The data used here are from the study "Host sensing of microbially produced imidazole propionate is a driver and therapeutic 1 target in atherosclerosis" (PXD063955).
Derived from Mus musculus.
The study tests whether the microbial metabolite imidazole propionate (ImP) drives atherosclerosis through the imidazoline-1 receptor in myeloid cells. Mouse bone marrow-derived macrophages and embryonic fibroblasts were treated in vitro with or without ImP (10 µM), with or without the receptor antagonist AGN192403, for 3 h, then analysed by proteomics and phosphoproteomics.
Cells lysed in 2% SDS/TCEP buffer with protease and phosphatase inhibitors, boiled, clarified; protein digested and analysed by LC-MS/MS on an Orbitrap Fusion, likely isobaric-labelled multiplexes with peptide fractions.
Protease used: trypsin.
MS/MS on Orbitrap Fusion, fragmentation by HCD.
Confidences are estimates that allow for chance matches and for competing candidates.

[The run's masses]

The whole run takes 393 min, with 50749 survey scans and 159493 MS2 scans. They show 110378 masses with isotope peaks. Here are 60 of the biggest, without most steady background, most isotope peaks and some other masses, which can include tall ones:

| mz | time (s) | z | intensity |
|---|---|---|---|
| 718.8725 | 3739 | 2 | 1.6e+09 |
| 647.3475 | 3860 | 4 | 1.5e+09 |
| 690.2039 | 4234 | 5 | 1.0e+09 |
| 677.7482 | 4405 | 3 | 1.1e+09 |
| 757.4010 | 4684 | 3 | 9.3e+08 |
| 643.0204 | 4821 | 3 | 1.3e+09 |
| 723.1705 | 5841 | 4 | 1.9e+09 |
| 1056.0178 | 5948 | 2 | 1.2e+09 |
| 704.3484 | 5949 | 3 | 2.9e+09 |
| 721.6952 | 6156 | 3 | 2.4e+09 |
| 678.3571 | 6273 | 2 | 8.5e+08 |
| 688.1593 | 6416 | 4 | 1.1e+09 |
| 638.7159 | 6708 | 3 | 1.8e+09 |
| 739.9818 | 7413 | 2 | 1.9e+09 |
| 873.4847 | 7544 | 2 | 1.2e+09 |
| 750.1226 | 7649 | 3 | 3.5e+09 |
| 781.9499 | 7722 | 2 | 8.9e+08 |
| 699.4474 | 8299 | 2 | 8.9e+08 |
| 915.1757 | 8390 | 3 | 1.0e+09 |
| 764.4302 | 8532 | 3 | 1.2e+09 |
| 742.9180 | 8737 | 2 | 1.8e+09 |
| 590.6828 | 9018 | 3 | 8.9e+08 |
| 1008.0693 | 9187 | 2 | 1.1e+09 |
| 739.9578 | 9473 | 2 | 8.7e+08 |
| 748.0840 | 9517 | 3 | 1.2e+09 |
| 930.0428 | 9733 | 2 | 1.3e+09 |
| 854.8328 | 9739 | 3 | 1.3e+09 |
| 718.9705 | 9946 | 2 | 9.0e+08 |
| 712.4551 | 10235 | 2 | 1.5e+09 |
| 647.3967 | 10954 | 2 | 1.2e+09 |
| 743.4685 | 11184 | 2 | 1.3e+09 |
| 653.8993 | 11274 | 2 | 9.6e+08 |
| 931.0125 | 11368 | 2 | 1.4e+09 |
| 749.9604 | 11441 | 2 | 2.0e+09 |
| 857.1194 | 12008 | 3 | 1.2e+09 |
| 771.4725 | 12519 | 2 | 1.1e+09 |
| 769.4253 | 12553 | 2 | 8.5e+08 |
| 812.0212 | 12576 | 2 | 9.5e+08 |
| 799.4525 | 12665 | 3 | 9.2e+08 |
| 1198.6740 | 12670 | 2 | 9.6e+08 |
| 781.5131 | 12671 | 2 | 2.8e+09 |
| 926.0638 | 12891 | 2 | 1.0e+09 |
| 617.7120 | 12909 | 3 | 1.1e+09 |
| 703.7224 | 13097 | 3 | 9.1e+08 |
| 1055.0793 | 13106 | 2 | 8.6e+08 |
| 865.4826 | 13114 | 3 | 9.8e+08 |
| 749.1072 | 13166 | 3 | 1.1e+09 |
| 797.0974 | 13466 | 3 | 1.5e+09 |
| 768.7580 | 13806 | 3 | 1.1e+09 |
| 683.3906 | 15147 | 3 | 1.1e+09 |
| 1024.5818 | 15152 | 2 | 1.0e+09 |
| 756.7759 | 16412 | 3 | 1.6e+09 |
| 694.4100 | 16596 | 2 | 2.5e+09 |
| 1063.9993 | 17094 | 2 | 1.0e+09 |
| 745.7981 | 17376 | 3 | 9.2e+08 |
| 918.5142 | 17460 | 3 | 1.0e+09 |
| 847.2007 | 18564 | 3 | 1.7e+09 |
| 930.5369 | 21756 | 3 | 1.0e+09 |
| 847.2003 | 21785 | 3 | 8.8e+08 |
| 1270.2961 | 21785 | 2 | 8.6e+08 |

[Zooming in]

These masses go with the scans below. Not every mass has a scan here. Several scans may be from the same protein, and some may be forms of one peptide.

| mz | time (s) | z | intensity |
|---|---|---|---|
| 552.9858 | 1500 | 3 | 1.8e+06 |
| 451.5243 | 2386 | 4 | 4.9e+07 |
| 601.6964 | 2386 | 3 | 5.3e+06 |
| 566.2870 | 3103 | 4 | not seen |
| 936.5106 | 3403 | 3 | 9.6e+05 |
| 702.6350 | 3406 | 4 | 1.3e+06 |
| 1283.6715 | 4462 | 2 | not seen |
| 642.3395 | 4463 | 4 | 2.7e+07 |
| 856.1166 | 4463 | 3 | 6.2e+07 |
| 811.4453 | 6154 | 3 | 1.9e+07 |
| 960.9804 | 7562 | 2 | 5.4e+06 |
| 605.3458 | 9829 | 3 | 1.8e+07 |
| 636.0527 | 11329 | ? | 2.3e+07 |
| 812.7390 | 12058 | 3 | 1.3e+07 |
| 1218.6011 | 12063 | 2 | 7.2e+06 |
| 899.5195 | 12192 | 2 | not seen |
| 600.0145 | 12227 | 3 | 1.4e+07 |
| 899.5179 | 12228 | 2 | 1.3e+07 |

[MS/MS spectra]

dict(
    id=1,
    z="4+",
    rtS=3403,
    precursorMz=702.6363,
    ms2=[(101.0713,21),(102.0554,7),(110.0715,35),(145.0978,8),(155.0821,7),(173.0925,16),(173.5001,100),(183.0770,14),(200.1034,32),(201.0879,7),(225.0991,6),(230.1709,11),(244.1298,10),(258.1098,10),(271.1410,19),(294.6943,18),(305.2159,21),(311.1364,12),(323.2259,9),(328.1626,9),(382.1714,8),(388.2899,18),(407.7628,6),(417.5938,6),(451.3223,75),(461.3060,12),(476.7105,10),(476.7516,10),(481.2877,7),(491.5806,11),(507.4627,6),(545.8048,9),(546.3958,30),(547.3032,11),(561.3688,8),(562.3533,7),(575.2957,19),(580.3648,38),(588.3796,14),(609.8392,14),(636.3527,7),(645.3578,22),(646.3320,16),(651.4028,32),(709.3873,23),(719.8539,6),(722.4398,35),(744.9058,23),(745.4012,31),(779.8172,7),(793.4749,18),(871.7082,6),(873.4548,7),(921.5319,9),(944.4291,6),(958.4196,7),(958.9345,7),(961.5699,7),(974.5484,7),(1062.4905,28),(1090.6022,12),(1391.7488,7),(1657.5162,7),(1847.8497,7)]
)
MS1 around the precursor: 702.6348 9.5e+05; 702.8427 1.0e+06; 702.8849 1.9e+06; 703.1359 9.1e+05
Plausible peptides:
1. LK(tmtpro)QSAEEQAQAQAQAQAAAEK(tmtpro) (confidence 99%)
Source protein: Plectin (Plec, Q9QXS1)
Fragment assignments: 451.3223 y1, 580.3648 y2, 651.4028 y3, 722.4398 y4, 793.4749 y5, 921.5319 y6, 546.3958 b2, 961.5699 b6, 481.2877 b6^2+, 1090.6022 b7, 545.8048 b7^2+, 609.8392 b8^2+, 645.3578 b9^2+, 709.3873 b10^2+, 744.9058 b11^2+, 562.3533 y2-H2O, 407.7628 b5-H2O^2+, 636.3527 b9-H2O^2+, 271.1410 internal-AQA, 328.1626 internal-QAQ, 101.0713 imm Q, 102.0554 imm E, 305.2159 cleaved tag, 745.4012 b11^2+ 13C

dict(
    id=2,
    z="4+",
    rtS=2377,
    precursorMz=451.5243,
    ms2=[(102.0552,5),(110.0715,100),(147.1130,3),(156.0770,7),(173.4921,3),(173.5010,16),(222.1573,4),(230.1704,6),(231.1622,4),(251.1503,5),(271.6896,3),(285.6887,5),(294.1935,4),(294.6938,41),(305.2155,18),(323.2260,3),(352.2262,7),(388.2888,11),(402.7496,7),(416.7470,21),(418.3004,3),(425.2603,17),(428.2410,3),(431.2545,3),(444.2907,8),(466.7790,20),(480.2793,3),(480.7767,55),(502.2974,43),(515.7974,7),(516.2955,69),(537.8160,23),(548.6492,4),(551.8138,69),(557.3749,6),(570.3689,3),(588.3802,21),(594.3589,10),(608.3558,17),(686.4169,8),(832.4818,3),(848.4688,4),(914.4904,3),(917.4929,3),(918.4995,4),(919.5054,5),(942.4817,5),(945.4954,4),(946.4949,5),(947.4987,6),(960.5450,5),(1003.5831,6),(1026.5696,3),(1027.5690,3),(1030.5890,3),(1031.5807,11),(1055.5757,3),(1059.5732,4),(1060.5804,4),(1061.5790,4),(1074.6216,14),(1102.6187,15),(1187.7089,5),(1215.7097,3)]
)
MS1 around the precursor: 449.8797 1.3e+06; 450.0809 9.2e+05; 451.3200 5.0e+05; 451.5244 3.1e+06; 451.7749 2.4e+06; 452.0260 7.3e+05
Plausible peptides:
1. (tmtpro)-RLEEQAALHK(tmtpro) (confidence 99%)
Source protein: Plectin (Plec, Q9QXS1)
Fragment assignments: 588.3802 y2, 294.6938 y2^2+, 231.1622 b1^2+, 352.2262 b3^2+, 832.4818 b4, 416.7470 b4^2+, 960.5450 b5, 480.7767 b5^2+, 1031.5807 b6, 516.2955 b6^2+, 1102.6187 b7, 551.8138 b7^2+, 1215.7097 b8, 608.3558 b8^2+, 570.3689 y2-H2O, 557.3749 b2-NH3, 686.4169 b3-NH3, 1003.5831 a6, 1074.6216 a7, 1187.7089 a8, 251.1503 internal-LH, 102.0552 imm E, 110.0715 imm H, 305.2155 cleaved tag

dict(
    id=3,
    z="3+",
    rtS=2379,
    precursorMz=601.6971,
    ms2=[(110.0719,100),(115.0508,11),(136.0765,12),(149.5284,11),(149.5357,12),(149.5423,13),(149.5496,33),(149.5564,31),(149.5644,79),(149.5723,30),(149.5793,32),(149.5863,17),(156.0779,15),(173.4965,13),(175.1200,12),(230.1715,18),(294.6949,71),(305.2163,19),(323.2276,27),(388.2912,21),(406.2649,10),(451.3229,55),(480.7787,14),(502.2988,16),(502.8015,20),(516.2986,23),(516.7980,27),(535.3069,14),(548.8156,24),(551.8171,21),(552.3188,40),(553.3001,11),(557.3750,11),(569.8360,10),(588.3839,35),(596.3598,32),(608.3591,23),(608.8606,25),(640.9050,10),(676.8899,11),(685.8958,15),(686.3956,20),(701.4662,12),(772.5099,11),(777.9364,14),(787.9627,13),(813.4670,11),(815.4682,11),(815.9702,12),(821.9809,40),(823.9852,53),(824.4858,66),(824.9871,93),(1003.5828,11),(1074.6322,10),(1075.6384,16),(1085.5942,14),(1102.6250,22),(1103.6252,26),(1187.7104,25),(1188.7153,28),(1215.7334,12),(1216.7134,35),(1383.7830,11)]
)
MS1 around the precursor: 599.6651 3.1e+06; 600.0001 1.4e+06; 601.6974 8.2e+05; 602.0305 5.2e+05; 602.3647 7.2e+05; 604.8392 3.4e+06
The same neutral mass as scan 2, in a different charge state and at about the same time. Shared peaks include that scan's b5^2+, b6^2+, b7, b7^2+, b8^2+, y2 and y2^2+.
Plausible peptides:
1. (tmtpro)-RLEEQAALHK(tmtpro) (confidence 99%)
Source protein: Plectin (Plec, Q9QXS1)
Fragment assignments: 451.3229 y1, 588.3839 y2, 294.6949 y2^2+, 701.4662 y3, 772.5099 y4, 480.7787 b5^2+, 516.2986 b6^2+, 1102.6250 b7, 551.8171 b7^2+, 608.3591 b8^2+, 676.8899 b9^2+, 557.3750 b2-NH3, 815.4682 b4-NH3, 1085.5942 b7-NH3, 1074.6322 a7, 110.0719 imm H, 305.2163 cleaved tag, 516.7980 b6^2+ 13C, 608.8606 b8^2+ 13C, 1103.6252 b7 13C

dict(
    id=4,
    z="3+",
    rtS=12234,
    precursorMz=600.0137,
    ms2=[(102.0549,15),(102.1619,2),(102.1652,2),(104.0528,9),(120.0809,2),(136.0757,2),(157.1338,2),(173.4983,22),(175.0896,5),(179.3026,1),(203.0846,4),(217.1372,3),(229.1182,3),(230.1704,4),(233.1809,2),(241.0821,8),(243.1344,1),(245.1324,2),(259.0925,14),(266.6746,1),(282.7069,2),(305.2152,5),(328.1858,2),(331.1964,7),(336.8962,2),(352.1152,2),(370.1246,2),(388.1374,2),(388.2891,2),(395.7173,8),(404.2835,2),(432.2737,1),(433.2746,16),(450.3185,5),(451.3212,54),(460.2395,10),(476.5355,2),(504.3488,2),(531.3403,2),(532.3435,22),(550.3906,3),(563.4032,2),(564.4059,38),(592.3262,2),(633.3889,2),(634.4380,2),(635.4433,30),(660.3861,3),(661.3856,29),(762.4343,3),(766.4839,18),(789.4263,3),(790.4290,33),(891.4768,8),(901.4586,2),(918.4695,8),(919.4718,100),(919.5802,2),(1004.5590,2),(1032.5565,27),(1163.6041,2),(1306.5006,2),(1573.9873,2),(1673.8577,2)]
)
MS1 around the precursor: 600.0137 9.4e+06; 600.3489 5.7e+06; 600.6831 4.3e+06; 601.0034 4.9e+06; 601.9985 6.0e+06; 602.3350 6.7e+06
Plausible peptides:
1. (tmtpro)-QVEEEIMALK(tmtpro) (confidence 99%)
Source protein: Plectin (Plec, Q9QXS1)
Fragment assignments: 451.3212 y1, 564.4059 y2, 282.7069 y2^2+, 635.4433 y3, 766.4839 y4, 433.2746 b1, 532.3435 b2, 661.3856 b3, 790.4290 b4, 919.4718 b5, 1032.5565 b6, 1163.6041 b7, 901.4586 b5-H2O, 504.3488 a2, 633.3889 a3, 762.4343 a4, 891.4768 a5, 1004.5590 a6, 175.0896 internal-MA-CO, 203.0846 internal-MA, 217.1372 internal-IM-CO, 229.1182 internal-VE, 241.0821 internal-EE-H2O, 243.1344 internal-EI, 245.1324 internal-IM, 259.0925 internal-EE, 370.1246 internal-EEE-H2O, 388.1374 internal-EEE, 102.0549 imm E, 104.0528 imm M, 305.2152 cleaved tag

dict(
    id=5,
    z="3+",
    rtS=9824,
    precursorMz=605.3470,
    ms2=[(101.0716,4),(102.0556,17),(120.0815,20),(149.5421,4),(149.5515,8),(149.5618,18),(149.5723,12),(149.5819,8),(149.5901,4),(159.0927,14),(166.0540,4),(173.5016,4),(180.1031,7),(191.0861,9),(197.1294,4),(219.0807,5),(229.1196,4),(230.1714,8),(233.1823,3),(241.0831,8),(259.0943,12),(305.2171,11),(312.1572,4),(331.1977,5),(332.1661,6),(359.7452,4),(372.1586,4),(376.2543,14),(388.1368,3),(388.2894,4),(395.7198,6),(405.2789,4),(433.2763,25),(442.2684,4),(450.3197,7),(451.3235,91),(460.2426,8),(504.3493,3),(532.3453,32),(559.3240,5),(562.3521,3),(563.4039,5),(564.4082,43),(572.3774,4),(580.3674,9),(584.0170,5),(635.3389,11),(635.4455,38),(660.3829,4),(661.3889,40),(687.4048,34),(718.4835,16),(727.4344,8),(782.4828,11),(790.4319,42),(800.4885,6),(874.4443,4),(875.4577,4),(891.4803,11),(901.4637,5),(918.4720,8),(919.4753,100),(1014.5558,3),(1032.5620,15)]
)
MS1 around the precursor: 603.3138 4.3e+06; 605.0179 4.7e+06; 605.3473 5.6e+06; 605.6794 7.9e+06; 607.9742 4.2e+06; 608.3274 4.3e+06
Compared with scan 4, this peptide measures about 16.00 Da heavier. The peaks in common include scan 4's b2, b3, b4, b5, b6, y1, y2 and y3. Moved by the same mass: that scan's y4 to 782.4828.
Plausible peptides:
1. (tmtpro)-QVEEEIM(ox)ALK(tmtpro) (confidence 99%)
Source protein: Plectin (Plec, Q9QXS1)
Fragment assignments: 451.3235 y1, 564.4082 y2, 635.4455 y3, 782.4828 y4, 433.2763 b1, 532.3453 b2, 661.3889 b3, 790.4319 b4, 919.4753 b5, 1032.5620 b6, 718.4835 y4-CH4SO, 901.4637 b5-H2O, 1014.5558 b6-H2O, 405.2789 a1, 504.3493 a2, 891.4803 a5, 584.0170 p-CH4SO^3+, 191.0861 internal-M(ox)A-CO, 219.0807 internal-M(ox)A, 229.1196 internal-VE, 241.0831 internal-EE-H2O, 259.0943 internal-EE, 332.1661 internal-IM(ox)A, 388.1368 internal-EEE, 101.0716 imm Q, 102.0556 imm E, 305.2171 cleaved tag
Probable second peptide in the scan: (tmtpro)-APVDITGQFEK(tmtpro) [z=3] - 572.3774 b3, 580.3674 y2, 687.4048 b4, 727.4344 y3, 800.4885 b5

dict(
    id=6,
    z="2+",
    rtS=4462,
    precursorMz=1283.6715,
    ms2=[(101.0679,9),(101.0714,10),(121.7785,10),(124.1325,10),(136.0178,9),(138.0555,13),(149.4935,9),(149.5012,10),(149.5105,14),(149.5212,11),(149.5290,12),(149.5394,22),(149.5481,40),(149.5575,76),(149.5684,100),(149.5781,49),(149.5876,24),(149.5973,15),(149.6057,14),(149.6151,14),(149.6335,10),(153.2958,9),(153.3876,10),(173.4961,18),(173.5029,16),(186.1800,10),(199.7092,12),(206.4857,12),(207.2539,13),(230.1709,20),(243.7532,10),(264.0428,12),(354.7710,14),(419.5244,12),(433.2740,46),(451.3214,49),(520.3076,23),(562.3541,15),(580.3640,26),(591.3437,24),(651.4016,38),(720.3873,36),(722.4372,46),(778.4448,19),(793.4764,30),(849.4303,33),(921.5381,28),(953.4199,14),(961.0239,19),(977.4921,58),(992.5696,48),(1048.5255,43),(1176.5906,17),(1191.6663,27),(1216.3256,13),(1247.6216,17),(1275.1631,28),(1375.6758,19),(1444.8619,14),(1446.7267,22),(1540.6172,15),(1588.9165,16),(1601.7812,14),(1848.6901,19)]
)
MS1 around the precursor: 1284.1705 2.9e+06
Compared with scan 1, this peptide measures about 241.19 Da lighter. Shared peaks include that scan's y1, y2, y3, y4, y5 and y6. Shifted by that mass: that scan's b6 to 720.3873 (b4 here), b7 to 849.4303 (b5 here).
Plausible peptides:
1. (tmtpro)-QSAEEQAQAQAQAQAAAEK(tmtpro) (confidence 99%)
Source protein: Plectin (Plec, Q9QXS1)
Fragment assignments: 451.3214 y1, 580.3640 y2, 651.4016 y3, 722.4372 y4, 793.4764 y5, 921.5381 y6, 992.5696 y7, 1191.6663 y9, 433.2740 b1, 520.3076 b2, 591.3437 b3, 720.3873 b4, 849.4303 b5, 977.4921 b6, 1048.5255 b7, 1176.5906 b8, 1247.6216 b9, 1375.6758 b10, 1446.7267 b11, 562.3541 y2-H2O, 1275.1631 p-NH3^2+, 101.0714 imm Q

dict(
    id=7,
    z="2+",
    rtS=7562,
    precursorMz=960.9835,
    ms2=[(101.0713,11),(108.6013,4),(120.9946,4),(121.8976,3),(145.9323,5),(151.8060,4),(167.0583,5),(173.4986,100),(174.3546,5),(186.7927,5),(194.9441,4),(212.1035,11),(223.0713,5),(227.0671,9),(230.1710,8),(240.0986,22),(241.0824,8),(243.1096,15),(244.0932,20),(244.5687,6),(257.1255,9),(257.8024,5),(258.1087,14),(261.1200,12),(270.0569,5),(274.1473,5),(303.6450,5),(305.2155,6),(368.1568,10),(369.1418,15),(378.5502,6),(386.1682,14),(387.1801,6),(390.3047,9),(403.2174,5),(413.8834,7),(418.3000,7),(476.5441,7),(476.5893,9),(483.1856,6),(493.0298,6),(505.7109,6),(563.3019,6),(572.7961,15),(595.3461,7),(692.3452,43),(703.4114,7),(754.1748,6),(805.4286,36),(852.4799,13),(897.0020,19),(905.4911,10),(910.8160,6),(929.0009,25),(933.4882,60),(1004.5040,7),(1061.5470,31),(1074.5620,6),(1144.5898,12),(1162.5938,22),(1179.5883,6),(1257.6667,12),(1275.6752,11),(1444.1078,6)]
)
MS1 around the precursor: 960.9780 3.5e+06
Plausible peptides:
1. (tmtpro)-EEELQQTLQQEQN (confidence 90%)
Source protein: Plectin (Plec, Q9QXS1)
Fragment assignments: 261.1200 y2, 563.3019 b2, 692.3452 b3, 805.4286 b4, 933.4882 b5, 1061.5470 b6, 1162.5938 b7, 1275.6752 b8, 243.1096 y2-H2O, 244.0932 y2-NH3, 1144.5898 b7-H2O, 1257.6667 b8-H2O, 905.4911 a5, 368.1568 internal-QQE-H2O, 386.1682 internal-QQE, 101.0713 imm Q, 305.2155 cleaved tag

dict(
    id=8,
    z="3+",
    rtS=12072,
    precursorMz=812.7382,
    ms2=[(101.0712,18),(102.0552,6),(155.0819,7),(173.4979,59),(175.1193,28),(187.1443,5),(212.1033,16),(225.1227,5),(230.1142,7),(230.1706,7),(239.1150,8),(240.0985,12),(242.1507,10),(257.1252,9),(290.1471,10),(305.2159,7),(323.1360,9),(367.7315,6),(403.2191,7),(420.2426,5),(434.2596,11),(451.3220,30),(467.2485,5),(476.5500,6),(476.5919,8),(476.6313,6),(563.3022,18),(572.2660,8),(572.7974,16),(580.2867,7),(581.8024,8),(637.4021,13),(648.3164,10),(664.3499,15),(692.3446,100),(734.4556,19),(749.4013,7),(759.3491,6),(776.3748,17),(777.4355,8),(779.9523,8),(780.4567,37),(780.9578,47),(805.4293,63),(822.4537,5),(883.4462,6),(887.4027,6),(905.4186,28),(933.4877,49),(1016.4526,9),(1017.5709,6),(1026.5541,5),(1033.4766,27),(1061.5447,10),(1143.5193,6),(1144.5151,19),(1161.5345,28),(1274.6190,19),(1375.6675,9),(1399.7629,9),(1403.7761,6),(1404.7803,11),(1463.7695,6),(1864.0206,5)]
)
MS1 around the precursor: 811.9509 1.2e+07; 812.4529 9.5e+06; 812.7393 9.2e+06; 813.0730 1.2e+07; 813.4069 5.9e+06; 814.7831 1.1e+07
Compared with scan 7, the neutral mass is about 515.24 Da heavier. Recurring here: scan 7's b2, b3, b4, b5 and b6. Moved by the same mass: that scan's y2 to 776.3748 (y6 here).
Plausible peptides:
1. (tmtpro)-EEELQQTLQQEQNMLDR (confidence 99%)
Source protein: Plectin (Plec, Q9QXS1)
Fragment assignments: 175.1193 y1, 290.1471 y2, 648.3164 y5, 776.3748 y6, 905.4186 y7, 1033.4766 y8, 1161.5345 y9, 1274.6190 y10, 1375.6675 y11, 434.2596 b1, 563.3022 b2, 692.3446 b3, 805.4293 b4, 933.4877 b5, 1061.5447 b6, 759.3491 y6-NH3, 887.4027 y7-H2O, 1016.4526 y8-NH3, 1143.5193 y9-H2O, 1144.5151 y9-NH3, 572.2660 y9-H2O^2+, 664.3499 a3, 777.4355 a4, 212.1033 internal-QT-H2O, 230.1142 internal-QT, 242.1507 internal-LQ, 257.1252 internal-QQ, 101.0712 imm Q, 102.0552 imm E, 305.2159 cleaved tag

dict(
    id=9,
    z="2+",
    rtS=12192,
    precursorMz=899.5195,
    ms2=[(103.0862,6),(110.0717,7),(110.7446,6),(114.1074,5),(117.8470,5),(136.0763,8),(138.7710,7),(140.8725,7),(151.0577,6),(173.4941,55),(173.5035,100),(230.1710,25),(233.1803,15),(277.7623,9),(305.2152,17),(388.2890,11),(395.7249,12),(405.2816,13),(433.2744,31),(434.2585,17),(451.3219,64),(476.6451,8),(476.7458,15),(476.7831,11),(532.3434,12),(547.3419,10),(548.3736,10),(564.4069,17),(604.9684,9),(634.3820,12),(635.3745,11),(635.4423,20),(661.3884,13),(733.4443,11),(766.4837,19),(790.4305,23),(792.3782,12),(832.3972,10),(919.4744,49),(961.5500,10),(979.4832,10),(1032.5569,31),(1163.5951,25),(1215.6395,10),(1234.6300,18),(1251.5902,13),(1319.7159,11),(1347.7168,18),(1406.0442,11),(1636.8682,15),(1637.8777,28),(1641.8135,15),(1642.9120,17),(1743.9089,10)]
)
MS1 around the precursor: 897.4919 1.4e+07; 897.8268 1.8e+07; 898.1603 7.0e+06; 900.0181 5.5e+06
The same neutral mass as scan 4, at another charge. Recurring here: scan 4's b4, b5, b6, b7, y1, y2, y3 and y4.
Plausible peptides:
1. (tmtpro)-QVEEEIMALK(tmtpro) (confidence 99%)
Source protein: Plectin (Plec, Q9QXS1)
Fragment assignments: 451.3219 y1, 564.4069 y2, 635.4423 y3, 766.4837 y4, 433.2744 b1, 532.3434 b2, 661.3884 b3, 790.4305 b4, 919.4744 b5, 1032.5569 b6, 1163.5951 b7, 1234.6300 b8, 1347.7168 b9, 405.2816 a1, 1319.7159 a9, 305.2152 cleaved tag

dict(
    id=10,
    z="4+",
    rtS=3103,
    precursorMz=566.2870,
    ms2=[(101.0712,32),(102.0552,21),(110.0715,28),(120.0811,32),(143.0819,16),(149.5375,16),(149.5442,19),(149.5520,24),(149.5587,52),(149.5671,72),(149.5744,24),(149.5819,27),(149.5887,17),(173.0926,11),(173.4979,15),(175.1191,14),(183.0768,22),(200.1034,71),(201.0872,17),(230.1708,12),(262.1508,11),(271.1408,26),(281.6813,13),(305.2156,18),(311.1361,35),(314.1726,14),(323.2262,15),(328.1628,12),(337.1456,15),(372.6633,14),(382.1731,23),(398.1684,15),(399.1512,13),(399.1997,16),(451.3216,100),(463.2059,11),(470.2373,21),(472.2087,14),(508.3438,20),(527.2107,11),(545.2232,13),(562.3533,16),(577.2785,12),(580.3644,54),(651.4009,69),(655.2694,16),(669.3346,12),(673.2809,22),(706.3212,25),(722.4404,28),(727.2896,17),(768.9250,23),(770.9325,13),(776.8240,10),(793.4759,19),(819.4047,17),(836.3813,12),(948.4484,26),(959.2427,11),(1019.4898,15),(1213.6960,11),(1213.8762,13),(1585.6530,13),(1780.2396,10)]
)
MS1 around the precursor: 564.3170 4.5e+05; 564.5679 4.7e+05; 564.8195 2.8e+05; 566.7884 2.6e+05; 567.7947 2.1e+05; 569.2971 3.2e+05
Compared with scan 6, this peptide measures about 304.21 Da lighter. Shared peaks include that scan's y1, y2, y3, y4 and y5. Moved by the same mass: scan 6's b5 to 545.2232, b6 to 673.2809.
Plausible peptides:
1. QSAEEQAQAQAQAQAAAEK(tmtpro) (confidence 90%)
Source protein: Plectin (Plec, Q9QXS1)
Fragment assignments: 451.3216 y1, 580.3644 y2, 651.4009 y3, 722.4404 y4, 793.4759 y5, 545.2232 b5, 673.2809 b6, 562.3533 y2-H2O, 281.6813 y2-H2O^2+, 398.1684 b4-H2O, 399.1512 b4-NH3, 527.2107 b5-H2O, 655.2694 b6-H2O, 727.2896 b7-NH3, 101.0712 a1, 271.1408 internal-AQA, 328.1628 internal-QAQ, 399.1997 internal-QAQA, 102.0552 imm E, 305.2156 cleaved tag

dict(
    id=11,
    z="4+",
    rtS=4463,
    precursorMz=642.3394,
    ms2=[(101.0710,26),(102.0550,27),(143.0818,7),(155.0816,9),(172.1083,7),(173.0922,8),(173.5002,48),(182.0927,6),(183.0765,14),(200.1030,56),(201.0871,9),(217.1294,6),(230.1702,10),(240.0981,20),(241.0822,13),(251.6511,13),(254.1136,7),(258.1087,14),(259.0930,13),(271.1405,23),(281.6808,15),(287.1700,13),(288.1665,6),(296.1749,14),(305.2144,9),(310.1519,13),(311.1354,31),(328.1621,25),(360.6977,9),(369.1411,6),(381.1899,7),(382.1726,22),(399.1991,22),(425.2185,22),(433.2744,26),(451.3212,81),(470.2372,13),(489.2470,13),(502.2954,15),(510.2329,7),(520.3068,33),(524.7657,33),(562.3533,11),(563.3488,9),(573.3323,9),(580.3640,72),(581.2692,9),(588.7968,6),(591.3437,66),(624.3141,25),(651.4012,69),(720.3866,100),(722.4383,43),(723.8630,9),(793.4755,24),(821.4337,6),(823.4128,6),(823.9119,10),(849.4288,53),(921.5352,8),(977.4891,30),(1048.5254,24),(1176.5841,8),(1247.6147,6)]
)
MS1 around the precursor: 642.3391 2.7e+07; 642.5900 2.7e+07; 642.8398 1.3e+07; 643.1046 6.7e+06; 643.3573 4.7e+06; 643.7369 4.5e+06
The same neutral mass as scan 6, at another charge and at about the same time. Recurring here: scan 6's b8, b9, y1, y2, y3, y4, y5 and y6.
Plausible peptides:
1. (tmtpro)-QSAEEQAQAQAQAQAAAEK(tmtpro) (confidence 99%)
Source protein: Plectin (Plec, Q9QXS1)
Fragment assignments: 451.3212 y1, 580.3640 y2, 651.4012 y3, 722.4383 y4, 793.4755 y5, 921.5352 y6, 433.2744 b1, 520.3068 b2, 591.3437 b3, 720.3866 b4, 849.4288 b5, 977.4891 b6, 1048.5254 b7, 1176.5841 b8, 1247.6147 b9, 562.3533 y2-H2O, 281.6808 y2-H2O^2+, 502.2954 b2-H2O, 573.3323 b3-H2O, 563.3488 a3, 821.4337 a5, 143.0818 internal-AA, 172.1083 internal-QA-CO, 173.0922 internal-AE-CO, 183.0765 internal-AE-H2O, 200.1030 internal-QA, 201.0871 internal-AE, 240.0981 internal-EQ-H2O, 241.0822 internal-EE-H2O, 258.1087 internal-EQ, 259.0930 internal-EE, 271.1405 internal-AQA, 328.1621 internal-QAQ, 399.1991 internal-QAQA, 101.0710 imm Q, 102.0550 imm E, 305.2144 cleaved tag

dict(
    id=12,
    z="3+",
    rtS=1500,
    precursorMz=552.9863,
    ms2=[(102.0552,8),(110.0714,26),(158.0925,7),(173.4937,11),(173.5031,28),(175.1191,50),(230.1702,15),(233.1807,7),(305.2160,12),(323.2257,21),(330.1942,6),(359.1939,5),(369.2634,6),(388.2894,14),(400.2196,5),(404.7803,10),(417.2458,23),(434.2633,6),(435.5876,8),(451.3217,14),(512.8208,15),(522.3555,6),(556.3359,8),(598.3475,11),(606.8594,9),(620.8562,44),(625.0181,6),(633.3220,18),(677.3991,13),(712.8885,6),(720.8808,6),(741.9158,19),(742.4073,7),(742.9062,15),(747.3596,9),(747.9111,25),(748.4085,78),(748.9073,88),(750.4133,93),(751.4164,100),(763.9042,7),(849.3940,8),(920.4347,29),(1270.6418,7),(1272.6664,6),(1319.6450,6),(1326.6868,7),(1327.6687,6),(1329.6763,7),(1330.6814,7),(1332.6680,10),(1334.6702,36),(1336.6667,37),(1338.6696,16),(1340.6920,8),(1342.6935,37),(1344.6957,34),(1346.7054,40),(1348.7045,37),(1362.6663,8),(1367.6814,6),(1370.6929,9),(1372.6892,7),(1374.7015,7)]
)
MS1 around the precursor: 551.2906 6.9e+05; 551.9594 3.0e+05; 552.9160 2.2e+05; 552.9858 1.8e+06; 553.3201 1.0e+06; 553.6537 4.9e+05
Plausible peptides:
1. (tmtpro)-K(tmtpro)ASESELER (confidence 99%)
Source protein: Plectin (Plec, Q9QXS1)
Fragment assignments: 175.1191 y1, 417.2458 y3, 633.3220 y5, 849.3940 y7, 920.4347 y8, 369.2634 b1^2+, 404.7803 b2^2+, 512.8208 b4^2+, 556.3359 b5^2+, 620.8562 b6^2+, 677.3991 b7^2+, 741.9158 b8^2+, 158.0925 y1-NH3, 400.2196 y3-NH3, 102.0552 imm E, 305.2160 cleaved tag

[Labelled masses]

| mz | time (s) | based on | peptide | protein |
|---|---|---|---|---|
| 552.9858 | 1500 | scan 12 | (tmtpro)-K(tmtpro)ASESELER | Plec |
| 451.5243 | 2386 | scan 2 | (tmtpro)-RLEEQAALHK(tmtpro) | Plec |
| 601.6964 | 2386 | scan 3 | (tmtpro)-RLEEQAALHK(tmtpro) | Plec |
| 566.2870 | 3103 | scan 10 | QSAEEQAQAQAQAQAAAEK(tmtpro) | Plec |
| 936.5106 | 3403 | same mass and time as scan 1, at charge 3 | LK(tmtpro)QSAEEQAQAQAQAQAAAEK(tmtpro) | Plec |
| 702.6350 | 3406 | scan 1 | LK(tmtpro)QSAEEQAQAQAQAQAAAEK(tmtpro) | Plec |
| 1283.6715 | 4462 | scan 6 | (tmtpro)-QSAEEQAQAQAQAQAAAEK(tmtpro) | Plec |
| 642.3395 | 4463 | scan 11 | (tmtpro)-QSAEEQAQAQAQAQAAAEK(tmtpro) | Plec |
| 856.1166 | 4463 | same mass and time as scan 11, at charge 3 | (tmtpro)-QSAEEQAQAQAQAQAAAEK(tmtpro) | Plec |
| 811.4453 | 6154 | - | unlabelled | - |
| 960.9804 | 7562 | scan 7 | (tmtpro)-EEELQQTLQQEQN | Plec |
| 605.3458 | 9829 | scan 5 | (tmtpro)-QVEEEIM(ox)ALK(tmtpro) | Plec |
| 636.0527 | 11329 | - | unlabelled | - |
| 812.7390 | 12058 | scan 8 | (tmtpro)-EEELQQTLQQEQNMLDR | Plec |
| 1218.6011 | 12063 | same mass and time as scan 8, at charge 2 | (tmtpro)-EEELQQTLQQEQNMLDR | Plec |
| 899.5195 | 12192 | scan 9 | (tmtpro)-QVEEEIMALK(tmtpro) | Plec |
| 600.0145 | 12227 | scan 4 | (tmtpro)-QVEEEIMALK(tmtpro) | Plec |
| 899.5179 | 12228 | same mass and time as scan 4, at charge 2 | (tmtpro)-QVEEEIMALK(tmtpro) | Plec |

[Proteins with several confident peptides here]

- Scans 1, 2, 3, 4, 5, 6, 7, 8, 9, 10, 11 and 12: 7 peptides of Plectin (Plec, Q9QXS1). These scans cover residues 2024-2033, 2045-2053, 2067-2076, 2207-2223 and 2262-2282 of its 4691 residues.